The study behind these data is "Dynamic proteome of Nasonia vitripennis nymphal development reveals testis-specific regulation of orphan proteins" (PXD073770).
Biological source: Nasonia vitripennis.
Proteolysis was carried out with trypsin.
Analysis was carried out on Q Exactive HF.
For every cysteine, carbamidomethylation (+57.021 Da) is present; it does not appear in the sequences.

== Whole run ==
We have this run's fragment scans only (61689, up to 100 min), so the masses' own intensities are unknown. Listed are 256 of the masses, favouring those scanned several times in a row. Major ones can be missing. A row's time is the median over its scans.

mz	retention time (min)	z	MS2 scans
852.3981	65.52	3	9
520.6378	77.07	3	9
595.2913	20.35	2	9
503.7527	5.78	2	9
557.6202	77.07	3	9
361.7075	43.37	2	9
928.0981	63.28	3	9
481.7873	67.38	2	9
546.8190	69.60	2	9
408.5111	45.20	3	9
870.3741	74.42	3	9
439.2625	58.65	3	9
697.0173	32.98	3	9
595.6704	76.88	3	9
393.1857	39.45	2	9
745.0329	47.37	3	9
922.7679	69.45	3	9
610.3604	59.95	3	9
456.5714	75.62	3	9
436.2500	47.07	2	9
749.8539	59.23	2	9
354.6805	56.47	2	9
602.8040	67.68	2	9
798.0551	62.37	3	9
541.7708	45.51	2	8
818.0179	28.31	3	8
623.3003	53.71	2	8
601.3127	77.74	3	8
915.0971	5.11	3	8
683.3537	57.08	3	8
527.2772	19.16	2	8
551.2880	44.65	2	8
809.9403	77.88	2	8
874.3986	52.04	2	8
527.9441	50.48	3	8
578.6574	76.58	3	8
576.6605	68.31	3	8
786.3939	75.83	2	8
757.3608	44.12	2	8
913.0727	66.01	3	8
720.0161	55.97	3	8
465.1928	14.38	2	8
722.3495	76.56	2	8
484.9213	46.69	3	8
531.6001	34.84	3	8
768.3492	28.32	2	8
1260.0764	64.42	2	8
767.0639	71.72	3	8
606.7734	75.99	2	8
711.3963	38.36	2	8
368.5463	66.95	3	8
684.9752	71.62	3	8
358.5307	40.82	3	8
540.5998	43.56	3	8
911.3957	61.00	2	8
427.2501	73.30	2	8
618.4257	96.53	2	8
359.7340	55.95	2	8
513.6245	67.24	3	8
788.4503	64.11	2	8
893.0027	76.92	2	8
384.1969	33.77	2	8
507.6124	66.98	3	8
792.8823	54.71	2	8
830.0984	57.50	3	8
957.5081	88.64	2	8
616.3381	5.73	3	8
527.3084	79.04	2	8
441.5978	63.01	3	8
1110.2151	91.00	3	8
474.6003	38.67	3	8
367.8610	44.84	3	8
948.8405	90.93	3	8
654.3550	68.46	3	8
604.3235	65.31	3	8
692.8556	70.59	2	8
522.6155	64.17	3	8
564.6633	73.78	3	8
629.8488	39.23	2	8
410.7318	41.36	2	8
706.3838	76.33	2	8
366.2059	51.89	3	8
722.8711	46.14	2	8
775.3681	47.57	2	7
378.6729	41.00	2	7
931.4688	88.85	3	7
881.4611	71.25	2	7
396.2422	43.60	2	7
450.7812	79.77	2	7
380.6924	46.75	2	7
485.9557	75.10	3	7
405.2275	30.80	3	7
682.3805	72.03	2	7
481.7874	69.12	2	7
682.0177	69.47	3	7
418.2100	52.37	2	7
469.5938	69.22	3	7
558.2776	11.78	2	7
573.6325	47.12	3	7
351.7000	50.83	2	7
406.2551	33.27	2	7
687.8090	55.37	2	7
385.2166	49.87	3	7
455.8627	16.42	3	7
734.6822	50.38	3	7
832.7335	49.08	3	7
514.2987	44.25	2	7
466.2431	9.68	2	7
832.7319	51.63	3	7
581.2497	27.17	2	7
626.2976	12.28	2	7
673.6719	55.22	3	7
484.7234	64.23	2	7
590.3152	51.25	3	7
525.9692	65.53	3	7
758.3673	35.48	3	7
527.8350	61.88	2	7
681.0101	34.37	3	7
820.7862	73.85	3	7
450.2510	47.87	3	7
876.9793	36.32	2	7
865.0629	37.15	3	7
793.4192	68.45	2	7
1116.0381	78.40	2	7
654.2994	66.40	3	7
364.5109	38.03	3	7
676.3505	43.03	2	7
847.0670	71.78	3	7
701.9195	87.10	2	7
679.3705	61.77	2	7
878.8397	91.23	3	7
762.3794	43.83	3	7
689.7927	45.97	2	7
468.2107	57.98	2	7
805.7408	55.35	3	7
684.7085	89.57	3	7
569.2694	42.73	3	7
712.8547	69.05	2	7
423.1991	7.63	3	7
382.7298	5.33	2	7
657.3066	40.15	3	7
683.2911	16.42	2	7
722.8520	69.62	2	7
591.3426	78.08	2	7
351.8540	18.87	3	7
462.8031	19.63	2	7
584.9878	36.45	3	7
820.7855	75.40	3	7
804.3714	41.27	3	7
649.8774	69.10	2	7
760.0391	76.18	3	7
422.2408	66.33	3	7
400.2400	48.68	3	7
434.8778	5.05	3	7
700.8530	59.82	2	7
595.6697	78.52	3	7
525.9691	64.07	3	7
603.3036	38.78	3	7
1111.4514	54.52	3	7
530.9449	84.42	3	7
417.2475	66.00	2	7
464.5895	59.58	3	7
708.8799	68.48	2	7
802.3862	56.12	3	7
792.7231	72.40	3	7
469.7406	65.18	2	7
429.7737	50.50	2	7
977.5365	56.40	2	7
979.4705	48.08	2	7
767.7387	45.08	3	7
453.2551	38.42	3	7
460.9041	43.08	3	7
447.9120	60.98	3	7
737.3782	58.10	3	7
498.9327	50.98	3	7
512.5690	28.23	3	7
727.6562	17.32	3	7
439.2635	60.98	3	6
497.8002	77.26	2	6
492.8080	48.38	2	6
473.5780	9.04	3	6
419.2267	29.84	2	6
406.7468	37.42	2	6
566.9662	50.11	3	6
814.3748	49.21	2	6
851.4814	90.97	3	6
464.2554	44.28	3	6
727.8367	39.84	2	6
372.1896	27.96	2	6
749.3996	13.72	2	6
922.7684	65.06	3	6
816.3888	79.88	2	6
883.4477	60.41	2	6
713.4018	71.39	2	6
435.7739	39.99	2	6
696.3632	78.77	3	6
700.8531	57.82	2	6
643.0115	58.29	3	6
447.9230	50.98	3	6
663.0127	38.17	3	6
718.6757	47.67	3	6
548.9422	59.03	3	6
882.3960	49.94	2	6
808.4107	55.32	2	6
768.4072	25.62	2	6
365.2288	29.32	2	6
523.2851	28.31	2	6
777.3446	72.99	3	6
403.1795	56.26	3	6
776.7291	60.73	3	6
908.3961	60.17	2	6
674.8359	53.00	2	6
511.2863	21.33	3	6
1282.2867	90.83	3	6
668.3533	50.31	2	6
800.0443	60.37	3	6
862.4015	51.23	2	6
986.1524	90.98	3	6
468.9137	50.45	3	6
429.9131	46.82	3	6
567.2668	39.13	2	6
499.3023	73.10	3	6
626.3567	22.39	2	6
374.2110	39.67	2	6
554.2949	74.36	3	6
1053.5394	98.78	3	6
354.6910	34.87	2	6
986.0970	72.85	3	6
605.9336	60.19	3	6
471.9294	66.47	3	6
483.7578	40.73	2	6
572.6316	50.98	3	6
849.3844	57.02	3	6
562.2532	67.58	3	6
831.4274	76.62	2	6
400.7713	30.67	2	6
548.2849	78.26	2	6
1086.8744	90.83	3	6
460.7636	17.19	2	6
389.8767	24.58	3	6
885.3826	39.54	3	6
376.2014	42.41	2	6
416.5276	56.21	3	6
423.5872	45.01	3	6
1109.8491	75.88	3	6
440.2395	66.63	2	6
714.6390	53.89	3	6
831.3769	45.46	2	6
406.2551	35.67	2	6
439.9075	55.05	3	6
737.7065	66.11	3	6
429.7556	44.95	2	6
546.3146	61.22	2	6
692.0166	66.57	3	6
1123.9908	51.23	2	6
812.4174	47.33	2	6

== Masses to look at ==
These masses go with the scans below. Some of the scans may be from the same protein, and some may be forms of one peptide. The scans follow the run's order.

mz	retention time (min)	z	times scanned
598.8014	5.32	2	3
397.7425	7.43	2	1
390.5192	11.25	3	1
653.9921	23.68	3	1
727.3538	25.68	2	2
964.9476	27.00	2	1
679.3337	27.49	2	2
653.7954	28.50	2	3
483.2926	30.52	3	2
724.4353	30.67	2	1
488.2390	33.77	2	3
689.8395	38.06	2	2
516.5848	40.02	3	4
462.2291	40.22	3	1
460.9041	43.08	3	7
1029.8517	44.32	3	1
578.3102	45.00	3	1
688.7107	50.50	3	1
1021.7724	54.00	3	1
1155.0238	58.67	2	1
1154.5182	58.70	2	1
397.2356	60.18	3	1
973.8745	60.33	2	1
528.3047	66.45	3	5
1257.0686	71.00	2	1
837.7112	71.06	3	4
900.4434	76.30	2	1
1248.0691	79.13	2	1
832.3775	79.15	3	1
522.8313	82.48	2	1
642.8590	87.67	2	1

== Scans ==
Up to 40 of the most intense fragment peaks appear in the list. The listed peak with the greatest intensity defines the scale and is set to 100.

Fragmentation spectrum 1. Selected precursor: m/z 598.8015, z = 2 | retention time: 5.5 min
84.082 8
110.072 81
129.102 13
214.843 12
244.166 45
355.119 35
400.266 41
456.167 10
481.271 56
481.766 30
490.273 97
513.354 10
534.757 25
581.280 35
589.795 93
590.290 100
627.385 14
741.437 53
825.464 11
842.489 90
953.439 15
Labelled peaks:
244.166: y(2) +PK
400.266: y(3) +R
513.354: y(4) +I
627.385: y(5) +N
741.437: y(6) +N
842.489: y(7) +T
490.273: y(8)++ +H
355.119: b(3) +CGH
456.167: b(4) +T
953.439: b(8)
129.102: y(1)-H2O
825.464: y(7)-NH3
481.271: y(8)-H2O++
481.766: y(8)-NH3++
589.795: precursor-H2O++
590.290: precursor-NH3++
84.082: Imm-K-NH3
110.072: Imm-H
Top candidate: CGHTNNIRPK
Confidence: firm, 99%

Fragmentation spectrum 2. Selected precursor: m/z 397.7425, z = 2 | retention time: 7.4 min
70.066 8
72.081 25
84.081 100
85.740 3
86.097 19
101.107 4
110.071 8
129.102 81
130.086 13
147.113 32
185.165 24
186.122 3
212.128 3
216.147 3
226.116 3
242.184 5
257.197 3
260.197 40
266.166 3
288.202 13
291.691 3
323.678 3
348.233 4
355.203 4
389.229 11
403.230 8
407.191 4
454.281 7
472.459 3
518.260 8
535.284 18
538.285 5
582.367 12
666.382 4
Labelled peaks:
147.113: y(1) +K
260.197: y(2) +L
666.382: y(6)
535.284: b(5)
129.102: y(1)-H2O
130.086: y(1)-NH3
242.184: y(2)-H2O
403.230: b(4)-NH3
518.260: b(5)-NH3
101.107: a(1)
389.229: precursor-NH3++
407.191: int. PPPD
70.066: Imm-P
84.081: Imm-K-NH3
86.097: Imm-L/I
Top candidate: KPPPDLK
Confidence: good, 85%
Other candidates: something else (speculative, 15%)

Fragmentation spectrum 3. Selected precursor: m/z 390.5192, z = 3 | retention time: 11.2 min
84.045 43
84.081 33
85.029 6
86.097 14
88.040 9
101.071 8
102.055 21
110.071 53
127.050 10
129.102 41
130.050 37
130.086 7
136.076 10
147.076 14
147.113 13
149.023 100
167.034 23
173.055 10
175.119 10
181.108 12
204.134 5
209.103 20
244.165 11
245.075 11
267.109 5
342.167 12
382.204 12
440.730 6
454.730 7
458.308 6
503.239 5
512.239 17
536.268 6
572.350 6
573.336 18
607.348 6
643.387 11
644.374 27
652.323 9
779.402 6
Labelled peaks:
147.076: y(1) +Q
607.348: b(5)
779.402: b(7) +GD
454.730: b(8)++ +E
512.239: b(9)++ +D
130.050: y(1)-NH3
245.075: y(2)-NH3
503.239: b(9)-H2O++
84.045: Imm-E-H2O
84.081: Imm-K-NH3
86.097: Imm-L/I
88.040: Imm-D
101.071: Imm-Q
102.055: Imm-E
110.071: Imm-H
Top candidate: VKHELGDEDQ
Confidence: good, 90%

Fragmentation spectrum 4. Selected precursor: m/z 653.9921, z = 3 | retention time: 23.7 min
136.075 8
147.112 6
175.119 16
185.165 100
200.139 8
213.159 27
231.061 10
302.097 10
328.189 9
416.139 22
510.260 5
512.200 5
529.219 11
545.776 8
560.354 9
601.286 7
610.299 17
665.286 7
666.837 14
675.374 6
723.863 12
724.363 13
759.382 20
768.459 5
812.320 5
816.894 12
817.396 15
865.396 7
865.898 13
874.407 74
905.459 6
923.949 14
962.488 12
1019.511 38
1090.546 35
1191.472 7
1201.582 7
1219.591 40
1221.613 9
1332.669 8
Labelled peaks:
175.119: y(1) +R
560.354: y(4) +EKK
675.374: y(5) +D
905.459: y(7) +TE
962.488: y(8) +G
1019.511: y(9) +G
510.260: y(9)++
1090.546: y(10) +A
545.776: y(10)++
1219.591: y(11) +E
610.299: y(11)++
1332.669: y(12) +I
666.837: y(12)++
723.863: y(13)++ +N
759.382: y(14)++ +A
816.894: y(15)++ +D
874.407: y(16)++ +D
923.949: y(17)++ +V
213.159: b(2) +LV
328.189: b(3) +D
1201.582: y(11)-H2O
865.396: y(16)-H2O++
865.898: y(16)-NH3++
185.165: a(2)
231.061: int. DD
302.097: int. DDA
416.139: int. DDAN
724.363: y(13)++ isotope
817.396: y(15)++ isotope
Top candidate: LVDDANIEAGGTEDEKKR
Confidence: firm, 99%

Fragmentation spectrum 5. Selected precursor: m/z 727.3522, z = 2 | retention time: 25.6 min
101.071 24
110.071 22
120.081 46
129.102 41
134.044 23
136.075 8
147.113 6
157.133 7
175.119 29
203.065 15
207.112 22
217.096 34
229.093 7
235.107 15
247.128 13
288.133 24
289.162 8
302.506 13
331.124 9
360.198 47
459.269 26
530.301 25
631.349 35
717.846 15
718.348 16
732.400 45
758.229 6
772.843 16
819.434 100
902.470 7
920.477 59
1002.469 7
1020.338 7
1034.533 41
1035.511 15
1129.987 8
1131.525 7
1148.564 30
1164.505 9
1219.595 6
Labelled peaks:
175.119: y(1) +R
289.162: y(2) +N
360.198: y(3) +A
459.269: y(4) +V
530.301: y(5) +A
631.349: y(6) +T
732.400: y(7) +T
819.434: y(8) +S
920.477: y(9) +T
1034.533: y(10) +N
1148.564: y(11) +N
1219.595: y(12) +A
235.107: b(2) +FS
902.470: y(9)-H2O
1131.525: y(11)-NH3
217.096: b(2)-H2O
288.133: b(3)-H2O
207.112: a(2)
718.348: precursor-H2O++
229.093: int. NN
120.081: Imm-F
Top candidate: FSANNTSTTAVANR
Confidence: firm, 99%

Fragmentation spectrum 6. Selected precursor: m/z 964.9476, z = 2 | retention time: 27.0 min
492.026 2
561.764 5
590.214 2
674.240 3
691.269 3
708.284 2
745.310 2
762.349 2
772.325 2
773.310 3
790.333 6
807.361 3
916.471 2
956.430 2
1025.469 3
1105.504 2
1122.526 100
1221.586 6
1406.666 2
Labelled peaks:
1025.469: y(9)
1122.526: y(10) +P
561.764: y(10)++
1221.586: y(11) +V
1406.666: y(13) +NA
708.284: b(7)
807.361: b(8) +V
691.269: b(7)-NH3
790.333: b(8)-NH3
956.430: precursor-NH3++
Top candidate: TSGNYNAVPPPNENANNR
Confidence: tentative, 60%
Other candidates: something else (tentative, 40%)

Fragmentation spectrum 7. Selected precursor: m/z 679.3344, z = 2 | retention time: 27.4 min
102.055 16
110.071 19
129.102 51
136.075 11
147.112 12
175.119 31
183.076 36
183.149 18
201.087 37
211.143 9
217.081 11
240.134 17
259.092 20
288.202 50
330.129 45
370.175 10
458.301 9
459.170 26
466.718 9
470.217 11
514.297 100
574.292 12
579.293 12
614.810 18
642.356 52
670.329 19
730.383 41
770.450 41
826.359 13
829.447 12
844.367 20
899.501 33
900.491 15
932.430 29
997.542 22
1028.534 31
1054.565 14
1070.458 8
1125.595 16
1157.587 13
Labelled peaks:
175.119: y(1) +R
288.202: y(2) +L
514.297: y(4) +PE
642.356: y(5) +Q
770.450: y(6) +K
899.501: y(7) +E
1028.534: y(8) +E
1157.587: y(9) +E
579.293: y(9)++
614.810: y(10)++ +A
201.087: b(2) +(+42.01)-SA
330.129: b(3) +E
459.170: b(4) +E
844.367: b(7) +EKQ
1070.458: b(9) +PE
183.076: b(2)-H2O
826.359: b(7)-H2O
102.055: a(1)
670.329: precursor-H2O++
259.092: int. EE
Top candidate: (+42.01)-SAEEEKQPELR
Confidence: firm, 99%

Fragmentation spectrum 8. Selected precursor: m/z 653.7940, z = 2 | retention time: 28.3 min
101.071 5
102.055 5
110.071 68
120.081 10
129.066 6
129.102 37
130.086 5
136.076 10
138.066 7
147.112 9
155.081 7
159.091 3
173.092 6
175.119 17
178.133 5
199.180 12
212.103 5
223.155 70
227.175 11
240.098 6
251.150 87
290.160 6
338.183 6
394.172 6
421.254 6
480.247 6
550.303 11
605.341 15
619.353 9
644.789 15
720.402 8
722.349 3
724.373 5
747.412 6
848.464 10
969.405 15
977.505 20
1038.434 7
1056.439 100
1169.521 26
Labelled peaks:
175.119: y(1) +R
421.254: y(3) +VF
550.303: y(4) +E
722.349: y(6) +GD
969.405: y(8) +SC
1056.439: y(9) +S
1169.521: y(10) +L
251.150: b(2) +HL
338.183: b(3) +S
1038.434: y(9)-H2O
223.155: a(2)
644.789: precursor-H2O++
102.055: Imm-E
110.071: Imm-H
120.081: Imm-F
Top candidate: HLSSCGDEVFR
Confidence: firm, 99%

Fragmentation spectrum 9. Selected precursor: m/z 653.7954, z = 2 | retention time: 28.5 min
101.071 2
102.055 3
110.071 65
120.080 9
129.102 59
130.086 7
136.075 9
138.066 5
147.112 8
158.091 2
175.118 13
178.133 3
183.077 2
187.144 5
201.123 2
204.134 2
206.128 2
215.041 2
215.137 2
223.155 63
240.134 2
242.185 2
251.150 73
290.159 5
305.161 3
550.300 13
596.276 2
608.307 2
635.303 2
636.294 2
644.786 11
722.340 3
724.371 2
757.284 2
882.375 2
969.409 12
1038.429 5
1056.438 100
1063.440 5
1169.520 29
Same precursor as scan 8 and at about the same time. Recurring here: scan 8's b(2), y(1), y(4), y(6), y(8), y(9) and y(10).
Labelled peaks:
175.118: y(1) +R
550.300: y(4) +EVF
722.340: y(6) +GD
882.375: y(7) +C
969.409: y(8) +S
1056.438: y(9) +S
1169.520: y(10) +L
251.150: b(2) +HL
757.284: b(7)
158.091: y(1)-NH3
305.161: y(2)-NH3
1038.429: y(9)-H2O
223.155: a(2)
644.786: precursor-H2O++
201.123: int. LS
102.055: Imm-E
110.071: Imm-H
120.080: Imm-F
Top candidate: HLSSCGDEVFR
Confidence: firm, 99%

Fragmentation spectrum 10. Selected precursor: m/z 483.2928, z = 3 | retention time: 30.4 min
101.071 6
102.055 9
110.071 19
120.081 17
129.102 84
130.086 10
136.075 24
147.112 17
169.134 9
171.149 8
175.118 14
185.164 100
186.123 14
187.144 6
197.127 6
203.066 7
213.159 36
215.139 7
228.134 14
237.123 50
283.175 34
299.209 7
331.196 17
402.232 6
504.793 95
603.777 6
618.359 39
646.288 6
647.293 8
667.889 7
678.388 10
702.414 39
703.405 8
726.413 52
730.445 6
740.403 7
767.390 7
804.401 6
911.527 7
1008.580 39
Labelled peaks:
147.112: y(1) +K
331.196: y(3) +PS
402.232: y(4) +A
726.413: y(7) +PVQ
911.527: y(9) +GK
1008.580: y(10) +P
504.793: y(10)++
618.359: y(13)++ +AGV
667.889: y(14)++ +V
213.159: b(2) +LV
129.102: y(1)-H2O
130.086: y(1)-NH3
185.164: a(2)
169.134: int. VP-CO
186.123: int. GK
197.127: int. VP
228.134: int. VQ
283.175: int. PGK
101.071: Imm-Q
Top candidate: LVAGVPGKPVQAPSK
Confidence: firm, 99%

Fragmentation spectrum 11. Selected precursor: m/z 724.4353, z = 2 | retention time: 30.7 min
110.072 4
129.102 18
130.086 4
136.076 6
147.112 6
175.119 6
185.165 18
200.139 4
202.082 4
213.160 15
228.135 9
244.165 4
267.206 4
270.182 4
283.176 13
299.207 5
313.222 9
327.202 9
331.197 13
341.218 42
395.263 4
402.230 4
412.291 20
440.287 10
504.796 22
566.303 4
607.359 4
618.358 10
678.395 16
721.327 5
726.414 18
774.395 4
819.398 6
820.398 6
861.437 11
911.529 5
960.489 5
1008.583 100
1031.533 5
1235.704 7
The same neutral mass as scan 10, in a different charge state and at about the same time. The peaks in common include that scan's y(1), y(3), y(4), y(7), y(9), y(10), y(10)++ and y(13)++.
Labelled peaks:
147.112: y(1) +K
331.197: y(3) +PS
402.230: y(4) +A
726.414: y(7) +PVQ
911.529: y(9) +GK
1008.583: y(10) +P
504.796: y(10)++
1235.704: y(13) +AGV
618.358: y(13)++
213.160: b(2) +LV
341.218: b(4) +AG
440.287: b(5) +V
129.102: y(1)-H2O
130.086: y(1)-NH3
185.165: a(2)
313.222: a(4)
412.291: a(5)
200.139: int. VQ-CO
228.135: int. VQ
283.176: int. PGK
327.202: int. VAGV
607.359: int. PGKPVQ
Top candidate: LVAGVPGKPVQAPSK
Confidence: firm, 98%

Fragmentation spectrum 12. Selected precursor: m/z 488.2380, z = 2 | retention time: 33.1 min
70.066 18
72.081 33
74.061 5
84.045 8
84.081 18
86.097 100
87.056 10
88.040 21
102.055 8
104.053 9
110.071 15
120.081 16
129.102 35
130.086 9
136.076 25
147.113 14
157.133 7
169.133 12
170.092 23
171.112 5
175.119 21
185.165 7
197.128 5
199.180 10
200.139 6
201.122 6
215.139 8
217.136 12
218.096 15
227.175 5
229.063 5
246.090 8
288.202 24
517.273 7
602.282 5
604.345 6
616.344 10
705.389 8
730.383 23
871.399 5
Labelled peaks:
175.119: y(1) +R
288.202: y(2) +L
517.273: y(4) +ND
616.344: y(5) +V
730.383: y(6) +N
246.090: b(2) +NM
229.063: b(2)-NH3
87.056: a(1)
218.096: a(2)
72.081: Imm-V
86.097: Imm-L/I
88.040: Imm-D
104.053: Imm-M
Top candidate: NMNVNDLR
Confidence: firm, 99%

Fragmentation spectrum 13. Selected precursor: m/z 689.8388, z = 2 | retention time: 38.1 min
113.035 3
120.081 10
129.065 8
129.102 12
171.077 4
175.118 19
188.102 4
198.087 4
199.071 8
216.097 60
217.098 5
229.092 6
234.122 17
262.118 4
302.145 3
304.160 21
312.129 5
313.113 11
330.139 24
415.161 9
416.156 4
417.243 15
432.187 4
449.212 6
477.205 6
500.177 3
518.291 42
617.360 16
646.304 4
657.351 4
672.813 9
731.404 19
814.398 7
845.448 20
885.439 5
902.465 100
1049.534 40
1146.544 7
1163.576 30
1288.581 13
Labelled peaks:
175.118: y(1) +R
304.160: y(2) +E
417.243: y(3) +I
518.291: y(4) +T
617.360: y(5) +V
731.404: y(6) +N
845.448: y(7) +N
902.465: y(8) +G
1049.534: y(9) +F
1163.576: y(10) +N
216.097: b(2) +TN
330.139: b(3) +N
477.205: b(4) +F
885.439: y(8)-NH3
1146.544: y(10)-NH3
198.087: b(2)-H2O
199.071: b(2)-NH3
312.129: b(3)-H2O
313.113: b(3)-NH3
188.102: a(2)
302.145: a(3)
449.212: a(4)
229.092: int. NN
234.122: int. NF-CO
262.118: int. NF
120.081: Imm-F
Top candidate: TNNFGNNVTIER
Confidence: firm, 99%

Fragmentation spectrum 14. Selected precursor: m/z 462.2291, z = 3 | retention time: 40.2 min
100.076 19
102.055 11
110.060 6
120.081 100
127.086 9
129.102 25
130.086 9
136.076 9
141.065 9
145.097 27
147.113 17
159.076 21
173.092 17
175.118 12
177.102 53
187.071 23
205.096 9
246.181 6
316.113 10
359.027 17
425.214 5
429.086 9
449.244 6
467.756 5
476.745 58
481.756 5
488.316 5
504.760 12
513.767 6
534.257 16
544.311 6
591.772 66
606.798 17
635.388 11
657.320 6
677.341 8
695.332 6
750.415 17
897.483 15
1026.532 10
Labelled peaks:
147.113: y(1) +K
246.181: y(2) +V
488.316: y(4) +NK
635.388: y(5) +F
750.415: y(6) +D
897.483: y(7) +F
449.244: y(7)++
1026.532: y(8) +E
513.767: y(8)++
606.798: y(10)++ +GE
657.320: y(11)++ +T
173.092: b(2) +AT
129.102: y(1)-H2O
130.086: y(1)-NH3
504.760: y(8)-H2O++
145.097: a(2)
141.065: int. TG-H2O
159.076: int. TG
187.071: int. GE
316.113: int. GEE
102.055: Imm-E
120.081: Imm-F
Top candidate: ATGEEFDFNKVK
Confidence: firm, 99%

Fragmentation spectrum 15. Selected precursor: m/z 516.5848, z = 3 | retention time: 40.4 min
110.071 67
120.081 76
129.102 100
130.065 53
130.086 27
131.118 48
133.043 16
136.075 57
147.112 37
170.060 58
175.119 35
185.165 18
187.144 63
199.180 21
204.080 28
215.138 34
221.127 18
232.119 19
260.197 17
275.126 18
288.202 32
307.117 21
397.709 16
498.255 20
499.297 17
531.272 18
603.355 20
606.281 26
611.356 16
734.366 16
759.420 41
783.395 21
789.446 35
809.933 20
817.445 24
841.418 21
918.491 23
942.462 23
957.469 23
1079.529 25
Labelled peaks: no assignments
Top candidate: unidentified

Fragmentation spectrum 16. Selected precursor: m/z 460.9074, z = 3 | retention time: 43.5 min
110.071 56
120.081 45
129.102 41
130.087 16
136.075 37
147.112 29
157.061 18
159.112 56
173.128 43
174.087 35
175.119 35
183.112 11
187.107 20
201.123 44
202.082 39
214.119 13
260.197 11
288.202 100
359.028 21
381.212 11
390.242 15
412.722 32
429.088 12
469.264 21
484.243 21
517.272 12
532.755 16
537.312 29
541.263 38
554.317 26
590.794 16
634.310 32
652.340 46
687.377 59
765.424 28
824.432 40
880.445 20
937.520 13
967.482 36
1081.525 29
Labelled peaks:
175.119: y(1) +R
390.242: y(3) +SK
537.312: y(4) +F
652.340: y(5) +D
765.424: y(6) +I
880.445: y(7) +D
967.482: y(8) +S
484.243: y(8)++
1081.525: y(9) +N
541.263: y(9)++
590.794: y(10)++ +V
634.310: y(11)++ +S
201.123: b(2) +LS
532.755: y(9)-NH3++
183.112: b(2)-H2O
173.128: a(2)
159.112: int. SV-CO
187.107: int. SV
214.119: int. VN
120.081: Imm-F
Top candidate: LSVNSDIDFSKR
Confidence: firm, 99%
Likely co-fragmented peptide: NSAAVLHGINDLR, 3+, precursor 460.59. Ions: b(2) 202.082, y(2) 288.202, y(4) 517.272, y(6) 687.377, y(7) 824.432, y(8) 937.520

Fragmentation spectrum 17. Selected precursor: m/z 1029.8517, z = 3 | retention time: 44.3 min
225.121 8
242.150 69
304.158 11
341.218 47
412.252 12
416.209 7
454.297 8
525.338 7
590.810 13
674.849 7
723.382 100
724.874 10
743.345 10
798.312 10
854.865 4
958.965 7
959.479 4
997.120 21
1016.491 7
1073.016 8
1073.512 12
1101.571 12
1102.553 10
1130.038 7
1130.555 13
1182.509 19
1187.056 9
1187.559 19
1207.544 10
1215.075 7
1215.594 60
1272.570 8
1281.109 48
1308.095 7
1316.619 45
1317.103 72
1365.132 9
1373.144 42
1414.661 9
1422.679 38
Labelled peaks:
590.810: y(10)++
674.849: y(12)++ +PA
723.382: y(13)++ +P
1073.016: y(20)++
1130.038: y(21)++ +N
1187.056: y(22)++ +N
1215.594: y(23)++ +G
1281.109: y(24)++ +M
1316.619: y(25)++ +A
1373.144: y(26)++ +L
1422.679: y(27)++ +V
242.150: b(2) +IQ
341.218: b(3) +V
454.297: b(4) +L
525.338: b(5) +A
1272.570: y(24)-NH3++
1308.095: y(25)-NH3++
225.121: b(2)-NH3
412.252: int. QVLA
1073.512: y(20)++ isotope
1187.559: y(22)++ isotope
Top candidate: IQVLAMGNNNNSANAQPPAPTNRPNQPTR at M+2
Confidence: good, 90%

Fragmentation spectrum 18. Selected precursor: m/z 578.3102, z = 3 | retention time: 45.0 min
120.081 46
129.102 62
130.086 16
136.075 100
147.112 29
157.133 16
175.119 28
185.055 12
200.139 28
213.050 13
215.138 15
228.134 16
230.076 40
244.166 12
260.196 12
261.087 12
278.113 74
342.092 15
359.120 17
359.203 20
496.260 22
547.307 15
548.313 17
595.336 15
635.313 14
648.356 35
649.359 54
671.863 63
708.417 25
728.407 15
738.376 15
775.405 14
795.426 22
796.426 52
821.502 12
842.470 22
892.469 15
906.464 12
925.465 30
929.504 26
Labelled peaks:
175.119: y(1) +R
359.203: y(3) +PS
496.260: y(4) +H
595.336: y(5) +V
708.417: y(6) +I
821.502: y(7) +I
671.863: y(12)++
728.407: y(13)++ +L
278.113: b(2) +YN
261.087: b(2)-NH3
635.313: int. PEASHI
136.075: Imm-Y
Top candidate: YNLPEASHIIVHPSR
Confidence: firm, 99%

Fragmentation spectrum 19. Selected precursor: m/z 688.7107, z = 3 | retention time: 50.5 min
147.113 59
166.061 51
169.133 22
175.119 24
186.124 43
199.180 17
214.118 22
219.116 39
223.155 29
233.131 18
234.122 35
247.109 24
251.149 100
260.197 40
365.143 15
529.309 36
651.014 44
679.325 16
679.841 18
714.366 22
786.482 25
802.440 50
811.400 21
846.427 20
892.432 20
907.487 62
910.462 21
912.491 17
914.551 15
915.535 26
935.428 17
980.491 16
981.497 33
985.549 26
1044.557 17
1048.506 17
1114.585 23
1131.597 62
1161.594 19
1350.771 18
Labelled peaks:
147.113: y(1) +K
260.197: y(2) +L
786.482: y(7)
914.551: y(8) +K
1350.771: y(12)
907.487: y(16)++
651.014: y(17)+++ +H
251.149: b(2) +IH
714.366: b(6)
846.427: b(15)++
223.155: a(2)
365.143: int. NSY
Top candidate: IHNSYVATTYKNDIAILK
Confidence: good, 90%

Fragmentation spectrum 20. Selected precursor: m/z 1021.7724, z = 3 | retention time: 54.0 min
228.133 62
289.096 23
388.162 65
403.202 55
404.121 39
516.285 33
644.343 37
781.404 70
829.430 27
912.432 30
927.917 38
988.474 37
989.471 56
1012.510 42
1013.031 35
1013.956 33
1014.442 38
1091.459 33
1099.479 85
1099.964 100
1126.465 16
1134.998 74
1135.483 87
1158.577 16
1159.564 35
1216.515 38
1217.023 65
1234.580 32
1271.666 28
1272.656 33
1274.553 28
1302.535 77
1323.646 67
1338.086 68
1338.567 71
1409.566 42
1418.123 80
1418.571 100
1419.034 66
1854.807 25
Labelled peaks:
403.202: y(4)
516.285: y(5) +L
644.343: y(6) +Q
781.404: y(7) +H
912.432: y(8) +M
1323.646: y(13)
1854.807: y(18)
927.917: y(18)++
1013.956: y(20)++ +GD
1099.479: y(22)++ +GN
1134.998: y(23)++ +A
1216.515: y(24)++ +Y
1302.535: y(26)++ +GD
1338.086: y(27)++ +A
228.133: b(2) +NI
388.162: b(3) +C
1126.465: y(23)-NH3++
1409.566: y(28)-NH3++
289.096: int. CQ
404.121: int. CAGD
1217.023: y(24)++ isotope
Top candidate: NICAGDYAGNGDACQGDSGGPLMHQLGNGR at M+1
Confidence: fair, 70%
Other candidates: NICAGDYAGN(+0.98)GDACQGDSGGPLMHQLGNGR (speculative, 20%)

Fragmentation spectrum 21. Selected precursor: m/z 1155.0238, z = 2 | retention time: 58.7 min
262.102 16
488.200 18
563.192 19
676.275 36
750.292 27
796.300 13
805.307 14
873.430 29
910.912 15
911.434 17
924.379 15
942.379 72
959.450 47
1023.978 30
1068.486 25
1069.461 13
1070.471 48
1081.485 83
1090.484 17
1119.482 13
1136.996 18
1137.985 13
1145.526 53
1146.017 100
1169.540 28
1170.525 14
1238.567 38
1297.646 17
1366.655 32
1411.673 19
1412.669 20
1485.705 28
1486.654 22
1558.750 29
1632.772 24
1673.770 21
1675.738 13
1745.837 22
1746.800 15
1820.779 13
Labelled peaks:
262.102: y(2) +DQ
563.192: y(5) +GDE
676.275: y(6) +L
805.307: y(7) +E
942.379: y(8) +H
1070.471: y(9) +K
1169.540: y(10) +V
1297.646: y(11) +K
1411.673: y(12) +N
1558.750: y(13) +F
1673.770: y(14) +D
910.912: y(15)++ +F
1068.486: y(18)++ +GEE
488.200: b(5)
750.292: b(7) +FD
1238.567: b(11)
1366.655: b(12) +K
1632.772: b(14) +HE
1745.837: b(15) +L
873.430: b(15)++
959.450: b(17)++ +GD
1023.978: b(18)++ +E
1081.485: b(19)++ +D
924.379: y(8)-H2O
1485.705: b(13)-H2O
1145.526: precursor-H2O++
1146.017: precursor-NH3++
1412.669: y(12) isotope
Top candidate: ATGEEFDFNKVKHELGDEDQ at M+1
Confidence: firm, 99%

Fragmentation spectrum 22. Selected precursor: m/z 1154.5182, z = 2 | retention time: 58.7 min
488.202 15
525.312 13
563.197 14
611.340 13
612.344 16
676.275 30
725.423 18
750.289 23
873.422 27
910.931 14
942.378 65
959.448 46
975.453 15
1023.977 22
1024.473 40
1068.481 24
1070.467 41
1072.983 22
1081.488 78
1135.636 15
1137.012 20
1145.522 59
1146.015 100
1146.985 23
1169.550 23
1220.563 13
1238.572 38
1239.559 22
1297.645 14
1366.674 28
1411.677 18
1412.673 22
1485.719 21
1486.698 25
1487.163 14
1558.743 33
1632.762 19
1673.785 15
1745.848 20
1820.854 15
Compared with scan 14, this peptide measures about 923.36 Da heavier. Moved by the same mass: that scan's y(1) to 1070.467 (y(9) here), y(2) to 1169.550 (y(10) here), y(4) to 1411.677 (y(12) here), y(5) to 1558.743 (y(13) here), y(6) to 1673.785 (y(14) here).
Labelled peaks:
563.197: y(5)
676.275: y(6) +L
942.378: y(8) +HE
1070.467: y(9) +K
1169.550: y(10) +V
1297.645: y(11) +K
1411.677: y(12) +N
1558.743: y(13) +F
1673.785: y(14) +D
1820.854: y(15) +F
910.931: y(15)++
975.453: y(16)++ +E
1068.481: y(18)++ +GE
488.202: b(5)
750.289: b(7) +FD
1238.572: b(11)
1366.674: b(12) +K
1632.762: b(14) +HE
1745.848: b(15) +L
873.422: b(15)++
959.448: b(17)++ +GD
1023.977: b(18)++ +E
1081.488: b(19)++ +D
1220.563: b(11)-H2O
1485.719: b(13)-H2O
1486.698: b(13)-NH3
1072.983: b(19)-NH3++
1145.522: precursor-H2O++
1146.015: precursor-NH3++
1024.473: b(18)++ isotope
1412.673: y(12) isotope
Top candidate: ATGEEFDFNKVKHELGDEDQ
Confidence: firm, 99%

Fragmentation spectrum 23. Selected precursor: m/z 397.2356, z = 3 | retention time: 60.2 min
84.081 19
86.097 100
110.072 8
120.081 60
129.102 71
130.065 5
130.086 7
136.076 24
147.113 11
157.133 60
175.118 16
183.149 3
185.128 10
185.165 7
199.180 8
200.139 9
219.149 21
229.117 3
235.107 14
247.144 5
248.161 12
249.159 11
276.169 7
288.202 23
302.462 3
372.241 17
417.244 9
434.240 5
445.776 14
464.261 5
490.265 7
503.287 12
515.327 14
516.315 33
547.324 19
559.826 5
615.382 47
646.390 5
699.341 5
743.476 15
Labelled peaks:
175.118: y(1) +R
288.202: y(2) +I
417.244: y(3) +E
516.315: y(4) +V
615.382: y(5) +V
743.476: y(6) +K
372.241: y(6)++
445.776: y(7)++ +F
503.287: y(8)++ +D
559.826: y(9)++ +L
185.128: b(2) +AL
157.133: a(2)
229.117: int. LD
276.169: int. FK
490.265: int. DFKV
84.081: Imm-K-NH3
86.097: Imm-L/I
120.081: Imm-F
Top candidate: ALDFKVVEIR
Confidence: firm, 99%

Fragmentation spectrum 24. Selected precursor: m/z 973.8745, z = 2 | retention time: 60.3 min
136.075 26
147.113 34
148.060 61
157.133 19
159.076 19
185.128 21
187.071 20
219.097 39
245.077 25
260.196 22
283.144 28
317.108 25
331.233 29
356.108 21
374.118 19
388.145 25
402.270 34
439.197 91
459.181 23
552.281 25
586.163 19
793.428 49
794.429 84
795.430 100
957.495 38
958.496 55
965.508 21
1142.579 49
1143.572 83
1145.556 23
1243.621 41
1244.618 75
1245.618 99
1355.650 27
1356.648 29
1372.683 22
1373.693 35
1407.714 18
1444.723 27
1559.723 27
Labelled peaks:
148.060: y(1) +E
219.097: y(2) +A
439.197: b(3) +YFQ
552.281: b(4) +I
283.144: a(2)
136.075: Imm-Y
Top candidate: YFQINSQEDDDEEDAE
Confidence: good, 90%

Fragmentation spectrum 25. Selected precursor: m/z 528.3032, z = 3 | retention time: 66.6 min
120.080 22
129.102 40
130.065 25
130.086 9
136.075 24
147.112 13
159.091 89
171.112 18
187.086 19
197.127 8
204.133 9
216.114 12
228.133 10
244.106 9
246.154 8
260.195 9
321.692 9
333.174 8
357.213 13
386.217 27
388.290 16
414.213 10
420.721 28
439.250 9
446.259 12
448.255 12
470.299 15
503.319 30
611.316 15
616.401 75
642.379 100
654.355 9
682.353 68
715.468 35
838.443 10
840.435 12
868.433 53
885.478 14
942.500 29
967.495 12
Labelled peaks: no assignments
Top candidate: no confident match

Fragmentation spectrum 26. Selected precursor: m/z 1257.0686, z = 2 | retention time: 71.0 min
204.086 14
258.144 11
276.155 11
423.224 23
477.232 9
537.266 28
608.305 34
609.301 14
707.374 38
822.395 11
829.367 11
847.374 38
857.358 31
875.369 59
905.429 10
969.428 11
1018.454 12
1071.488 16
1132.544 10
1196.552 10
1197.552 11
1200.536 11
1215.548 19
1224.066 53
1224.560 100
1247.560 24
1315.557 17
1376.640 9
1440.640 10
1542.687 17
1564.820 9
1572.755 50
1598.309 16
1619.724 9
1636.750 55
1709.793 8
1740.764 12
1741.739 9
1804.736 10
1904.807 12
Labelled peaks:
276.155: y(2) +EK
423.224: y(3) +F
537.266: y(4) +N
608.305: y(5) +A
707.374: y(6) +V
822.395: y(7) +D
969.428: y(8) +M(+15.99)
1196.552: y(10) +NI
1440.640: y(12) +ED
1636.750: y(14) +PV
477.232: b(4)
875.369: b(7) +CTH
1071.488: b(9) +PV
1200.536: b(10) +E
1315.557: b(11) +D
1542.687: b(13) +NI
1804.736: b(15) +M(+15.99)D
258.144: y(2)-H2O
905.429: y(8)-CH4SO
1376.640: y(12)-CH4SO
1572.755: y(14)-CH4SO
1619.724: y(14)-NH3
857.358: b(7)-H2O
847.374: a(7)
1224.066: precursor-CH4SO++
1247.560: precursor-NH3++
1197.552: y(10) isotope
1224.560: precursor-CH4SO++ isotope
Top candidate: FTIDCTHPVEDNIM(+15.99)DVANFEK at M+2
Confidence: firm, 99%

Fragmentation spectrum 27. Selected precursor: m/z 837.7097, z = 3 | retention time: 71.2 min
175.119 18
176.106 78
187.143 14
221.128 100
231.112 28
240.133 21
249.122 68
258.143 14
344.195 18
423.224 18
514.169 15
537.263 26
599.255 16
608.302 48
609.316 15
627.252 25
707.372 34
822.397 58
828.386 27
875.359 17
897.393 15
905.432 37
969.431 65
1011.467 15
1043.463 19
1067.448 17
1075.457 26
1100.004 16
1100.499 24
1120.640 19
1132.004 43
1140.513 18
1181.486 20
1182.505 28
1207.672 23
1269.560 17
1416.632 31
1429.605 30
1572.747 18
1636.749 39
Labelled peaks:
423.224: y(3) +FEK
537.263: y(4) +N
608.302: y(5) +A
707.372: y(6) +V
822.397: y(7) +D
969.431: y(8) +M(+15.99)
1636.749: y(14)
1075.457: y(18)++
1132.004: y(19)++ +I
1182.505: y(20)++ +T
249.122: b(2) +FT
875.359: b(7)
1429.605: b(12)
258.143: y(2)-H2O
905.432: y(8)-CH4SO
1572.747: y(14)-CH4SO
1043.463: y(18)-CH4SO++
1100.004: y(19)-CH4SO++
231.112: b(2)-H2O
344.195: b(3)-H2O
221.128: a(2)
514.169: int. DCTH
1100.499: y(19)-CH4SO++ isotope
Top candidate: FTIDCTHPVEDNIM(+15.99)DVANFEK
Confidence: firm, 99%

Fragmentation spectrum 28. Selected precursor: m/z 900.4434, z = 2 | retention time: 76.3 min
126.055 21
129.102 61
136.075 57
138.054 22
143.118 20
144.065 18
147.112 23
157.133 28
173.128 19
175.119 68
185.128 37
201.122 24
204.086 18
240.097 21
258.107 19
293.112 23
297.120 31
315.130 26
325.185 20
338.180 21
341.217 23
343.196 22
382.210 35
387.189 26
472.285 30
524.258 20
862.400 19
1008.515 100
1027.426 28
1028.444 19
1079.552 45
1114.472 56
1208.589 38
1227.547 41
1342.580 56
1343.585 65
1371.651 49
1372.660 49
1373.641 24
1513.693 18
Labelled peaks:
175.119: y(1) +R
338.180: y(2) +Y
524.258: y(3) +W
1027.426: y(7)
1114.472: y(8) +S
1227.547: y(9) +L
1342.580: y(10) +D
185.128: b(2) +AL
343.196: b(4) +TG
325.185: b(4)-H2O
157.133: a(2)
136.075: Imm-Y
1343.585: y(10) isotope
Top candidate: ALTGIDLSNCTQWYR at M+2
Confidence: firm, 99%

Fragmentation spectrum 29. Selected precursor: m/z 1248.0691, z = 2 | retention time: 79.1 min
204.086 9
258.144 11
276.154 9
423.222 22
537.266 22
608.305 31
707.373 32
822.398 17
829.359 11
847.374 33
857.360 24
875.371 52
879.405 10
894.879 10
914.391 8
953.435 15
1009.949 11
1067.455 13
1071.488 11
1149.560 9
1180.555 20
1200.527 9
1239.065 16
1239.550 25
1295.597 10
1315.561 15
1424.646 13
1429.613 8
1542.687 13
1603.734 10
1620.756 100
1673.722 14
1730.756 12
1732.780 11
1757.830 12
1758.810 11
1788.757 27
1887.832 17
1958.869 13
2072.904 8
Relative to scan 27, this peptide measures about 15.98 Da lighter. The peaks in common include scan 27's b(7), b(12), y(3), y(4), y(5), y(6) and y(7). Moved by the same mass, divided by the ion's charge: that scan's y(8) to 953.435, y(14) to 1620.756, y(18)++ to 1067.455.
Labelled peaks:
276.154: y(2) +EK
423.222: y(3) +F
537.266: y(4) +N
608.305: y(5) +A
707.373: y(6) +V
822.398: y(7) +D
953.435: y(8) +M
1180.555: y(10) +NI
1295.597: y(11) +D
1424.646: y(12) +E
1620.756: y(14) +PV
1757.830: y(15) +H
879.405: y(15)++
1009.949: y(17)++ +CT
1067.455: y(18)++ +D
875.371: b(7)
1071.488: b(9) +PV
1200.527: b(10) +E
1315.561: b(11) +D
1429.613: b(12) +N
1542.687: b(13) +I
1673.722: b(14) +M
1788.757: b(15) +D
894.879: b(15)++
1887.832: b(16) +V
1958.869: b(17) +A
2072.904: b(18) +N
258.144: y(2)-H2O
1603.734: y(14)-NH3
857.360: b(7)-H2O
847.374: a(7)
1239.065: precursor-H2O++
1239.550: precursor-NH3++
Top candidate: FTIDCTHPVEDNIMDVANFEK
Confidence: firm, 99%

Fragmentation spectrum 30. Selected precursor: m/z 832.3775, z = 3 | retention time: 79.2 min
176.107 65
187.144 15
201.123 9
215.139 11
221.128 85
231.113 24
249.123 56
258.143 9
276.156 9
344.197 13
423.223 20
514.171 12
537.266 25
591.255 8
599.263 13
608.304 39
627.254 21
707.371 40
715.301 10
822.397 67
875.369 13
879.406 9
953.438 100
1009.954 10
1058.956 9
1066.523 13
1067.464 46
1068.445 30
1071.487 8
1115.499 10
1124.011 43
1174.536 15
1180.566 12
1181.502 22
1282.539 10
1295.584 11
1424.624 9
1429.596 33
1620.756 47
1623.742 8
Same neutral mass as scan 29, in a different charge state and at about the same time. Recurring here: that scan's y(8), y(10), y(11), y(12), y(14), y(15)++, y(17)++ and y(18)++.
Labelled peaks:
276.156: y(2) +EK
423.223: y(3) +F
537.266: y(4) +N
608.304: y(5) +A
707.371: y(6) +V
822.397: y(7) +D
953.438: y(8) +M
1066.523: y(9) +I
1180.566: y(10) +N
1295.584: y(11) +D
1424.624: y(12) +E
1620.756: y(14) +PV
879.406: y(15)++ +H
1009.954: y(17)++ +CT
1067.464: y(18)++ +D
1124.011: y(19)++ +I
1174.536: y(20)++ +T
249.123: b(2) +FT
875.369: b(7)
1071.487: b(9) +PV
1429.596: b(12) +EDN
715.301: b(12)++
258.143: y(2)-H2O
1058.956: y(18)-NH3++
1115.499: y(19)-NH3++
231.113: b(2)-H2O
344.197: b(3)-H2O
221.128: a(2)
187.144: int. TI-CO
215.139: int. TI
514.171: int. DCTH
Top candidate: FTIDCTHPVEDNIMDVANFEK
Confidence: firm, 99%

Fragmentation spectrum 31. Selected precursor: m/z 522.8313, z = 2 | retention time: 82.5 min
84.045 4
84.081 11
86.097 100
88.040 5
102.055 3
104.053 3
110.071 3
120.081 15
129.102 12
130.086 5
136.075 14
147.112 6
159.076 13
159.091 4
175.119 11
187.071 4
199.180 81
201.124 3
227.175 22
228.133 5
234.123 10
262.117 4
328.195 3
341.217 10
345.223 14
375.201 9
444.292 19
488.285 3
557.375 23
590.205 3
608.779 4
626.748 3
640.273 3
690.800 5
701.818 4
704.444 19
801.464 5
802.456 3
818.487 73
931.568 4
Labelled peaks:
175.119: y(1) +R
345.223: y(3) +GL
444.292: y(4) +V
557.375: y(5) +L
704.444: y(6) +F
818.487: y(7) +N
931.568: y(8) +I
227.175: b(2) +LI
341.217: b(3) +N
488.285: b(4) +F
328.195: y(3)-NH3
801.464: y(7)-NH3
199.180: a(2)
228.133: int. IN
234.123: int. NF-CO
262.117: int. NF
375.201: int. INF
86.097: Imm-L/I
120.081: Imm-F
Top candidate: LINFLVGLR
Confidence: firm, 99%

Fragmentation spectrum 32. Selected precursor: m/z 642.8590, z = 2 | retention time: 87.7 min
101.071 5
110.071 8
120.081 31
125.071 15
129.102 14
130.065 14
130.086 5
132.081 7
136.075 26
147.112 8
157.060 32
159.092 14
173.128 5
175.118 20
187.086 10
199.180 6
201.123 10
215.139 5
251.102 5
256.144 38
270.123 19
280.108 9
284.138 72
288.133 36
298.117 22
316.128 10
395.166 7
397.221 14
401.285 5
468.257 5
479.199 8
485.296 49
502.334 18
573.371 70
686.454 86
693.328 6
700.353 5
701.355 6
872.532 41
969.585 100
Labelled peaks:
175.118: y(1) +R
401.285: y(3) +IL
502.334: y(4) +T
573.371: y(5) +A
686.454: y(6) +I
872.532: y(7) +W
969.585: y(8) +P
485.296: y(8)++
316.128: b(2) +EW
298.117: b(2)-H2O
395.166: b(3)-H2O
288.133: a(2)
215.139: int. TI
256.144: int. WP-CO
284.138: int. WP
397.221: int. PWI
468.257: int. PWIA
159.092: Imm-W
Top candidate: EWPWIATILR
Confidence: firm, 99%

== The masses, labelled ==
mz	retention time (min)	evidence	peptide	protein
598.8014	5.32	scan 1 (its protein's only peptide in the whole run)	CGHTNNIRPK	Ubiquitin-ribosomal protein eL40 fusion protein (K7JC19) (rests on one peptide)
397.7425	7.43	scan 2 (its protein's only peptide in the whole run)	KPPPDLK	Fe2OG dioxygenase domain-containing protein (A0A7M7QDH3) (rests on one peptide)
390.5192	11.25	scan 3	VKHELGDEDQ	Rab GDP dissociation inhibitor (A0A7M7Q2W4)
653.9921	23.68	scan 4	LVDDANIEAGGTEDEKKR	Density-regulated protein (A0A7M6URA9)
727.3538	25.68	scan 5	FSANNTSTTAVANR	Cell division cycle and apoptosis regulator protein 1 (A0A7M7H2P9)
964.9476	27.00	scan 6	TSGNYNAVPPPNENANNR (uncertain)	Cell division cycle and apoptosis regulator protein 1 (A0A7M7H2P9), if the peptide is right
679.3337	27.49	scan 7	(+42.01)-SAEEEKQPELR	Density-regulated protein (A0A7M6URA9)
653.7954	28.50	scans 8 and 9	HLSSCGDEVFR	Peptidase S1 domain-containing protein (A0A7M6US69)
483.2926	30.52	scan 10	LVAGVPGKPVQAPSK	Peptidase S1 domain-containing protein (A0A7M6US69)
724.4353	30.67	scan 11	LVAGVPGKPVQAPSK	Peptidase S1 domain-containing protein (A0A7M6US69)
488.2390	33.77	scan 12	NMNVNDLR	Cell division cycle and apoptosis regulator protein 1 (A0A7M7H2P9)
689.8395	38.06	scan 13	TNNFGNNVTIER	Large ribosomal subunit protein eL22 (A0A7M7LL95)
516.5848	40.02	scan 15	unknown	-
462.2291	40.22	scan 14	ATGEEFDFNKVK	Rab GDP dissociation inhibitor (A0A7M7Q2W4)
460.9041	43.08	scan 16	LSVNSDIDFSKR	Large ribosomal subunit protein eL22 (A0A7M7LL95)
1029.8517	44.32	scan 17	IQVLAMGNNNNSANAQPPAPTNRPNQPTR at M+2	Cell division cycle and apoptosis regulator protein 1 (A0A7M7H2P9)
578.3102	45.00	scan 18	YNLPEASHIIVHPSR	Cell division cycle and apoptosis regulator protein 1 (A0A7M7H2P9)
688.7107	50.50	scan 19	IHNSYVATTYKNDIAILK	Peptidase S1 domain-containing protein (A0A7M6US69)
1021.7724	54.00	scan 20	NICAGDYAGNGDACQGDSGGPLMHQLGNGR at M+1 (uncertain)	Peptidase S1 domain-containing protein (A0A7M6US69)
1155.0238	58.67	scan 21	ATGEEFDFNKVKHELGDEDQ at M+1	Rab GDP dissociation inhibitor (A0A7M7Q2W4)
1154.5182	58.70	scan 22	ATGEEFDFNKVKHELGDEDQ	Rab GDP dissociation inhibitor (A0A7M7Q2W4)
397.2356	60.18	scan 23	ALDFKVVEIR	Peptidase S1 domain-containing protein (A0A7M6US69)
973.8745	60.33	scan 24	YFQINSQEDDDEEDAE	Large ribosomal subunit protein eL22 (A0A7M7LL95)
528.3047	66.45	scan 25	unknown	-
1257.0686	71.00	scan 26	FTIDCTHPVEDNIM(+15.99)DVANFEK at M+2	Large ribosomal subunit protein eL22 (A0A7M7LL95)
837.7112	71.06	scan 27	FTIDCTHPVEDNIM(+15.99)DVANFEK	Large ribosomal subunit protein eL22 (A0A7M7LL95)
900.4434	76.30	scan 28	ALTGIDLSNCTQWYR at M+2	Cell division cycle and apoptosis regulator protein 1 (A0A7M7H2P9)
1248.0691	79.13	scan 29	FTIDCTHPVEDNIMDVANFEK	Large ribosomal subunit protein eL22 (A0A7M7LL95)
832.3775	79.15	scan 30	FTIDCTHPVEDNIMDVANFEK	Large ribosomal subunit protein eL22 (A0A7M7LL95)
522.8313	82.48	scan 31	LINFLVGLR	Cell division cycle and apoptosis regulator protein 1 (A0A7M7H2P9)
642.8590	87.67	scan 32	EWPWIATILR	Peptidase S1 domain-containing protein (A0A7M6US69)

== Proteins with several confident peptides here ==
- Scans 3, 14, 21 and 22: 3 peptides of Rab GDP dissociation inhibitor (A0A7M7Q2W4). These scans cover residues 423-442 of its 442 residues.
- Scans 4 and 7: 2 peptides of Density-regulated protein (A0A7M6URA9). These scans cover residues 2-12 and 64-81 of its 185 residues.
- Scans 5, 12, 17, 18, 28 and 31: 6 peptides of Cell division cycle and apoptosis regulator protein 1 (A0A7M7H2P9). These scans cover residues 190-218, 237-250, 434-442, 480-494, 628-635 and 720-734 of its 1193 residues. Scan 6 may belong here too.
- Scans 8, 9, 10, 11, 19, 20, 23 and 32: 6 peptides of Peptidase S1 domain-containing protein (100120125, A0A7M6US69). These scans cover residues 51-65, 82-92, 187-196, 244-271 and 342-371 of its 409 residues.
- Scans 13, 16, 24, 26, 27, 29 and 30: 4 peptides of Large ribosomal subunit protein eL22 (100115956, A0A7M7LL95). These scans cover residues 34-54, 66-77, 82-93 and 126-141 of its 141 residues.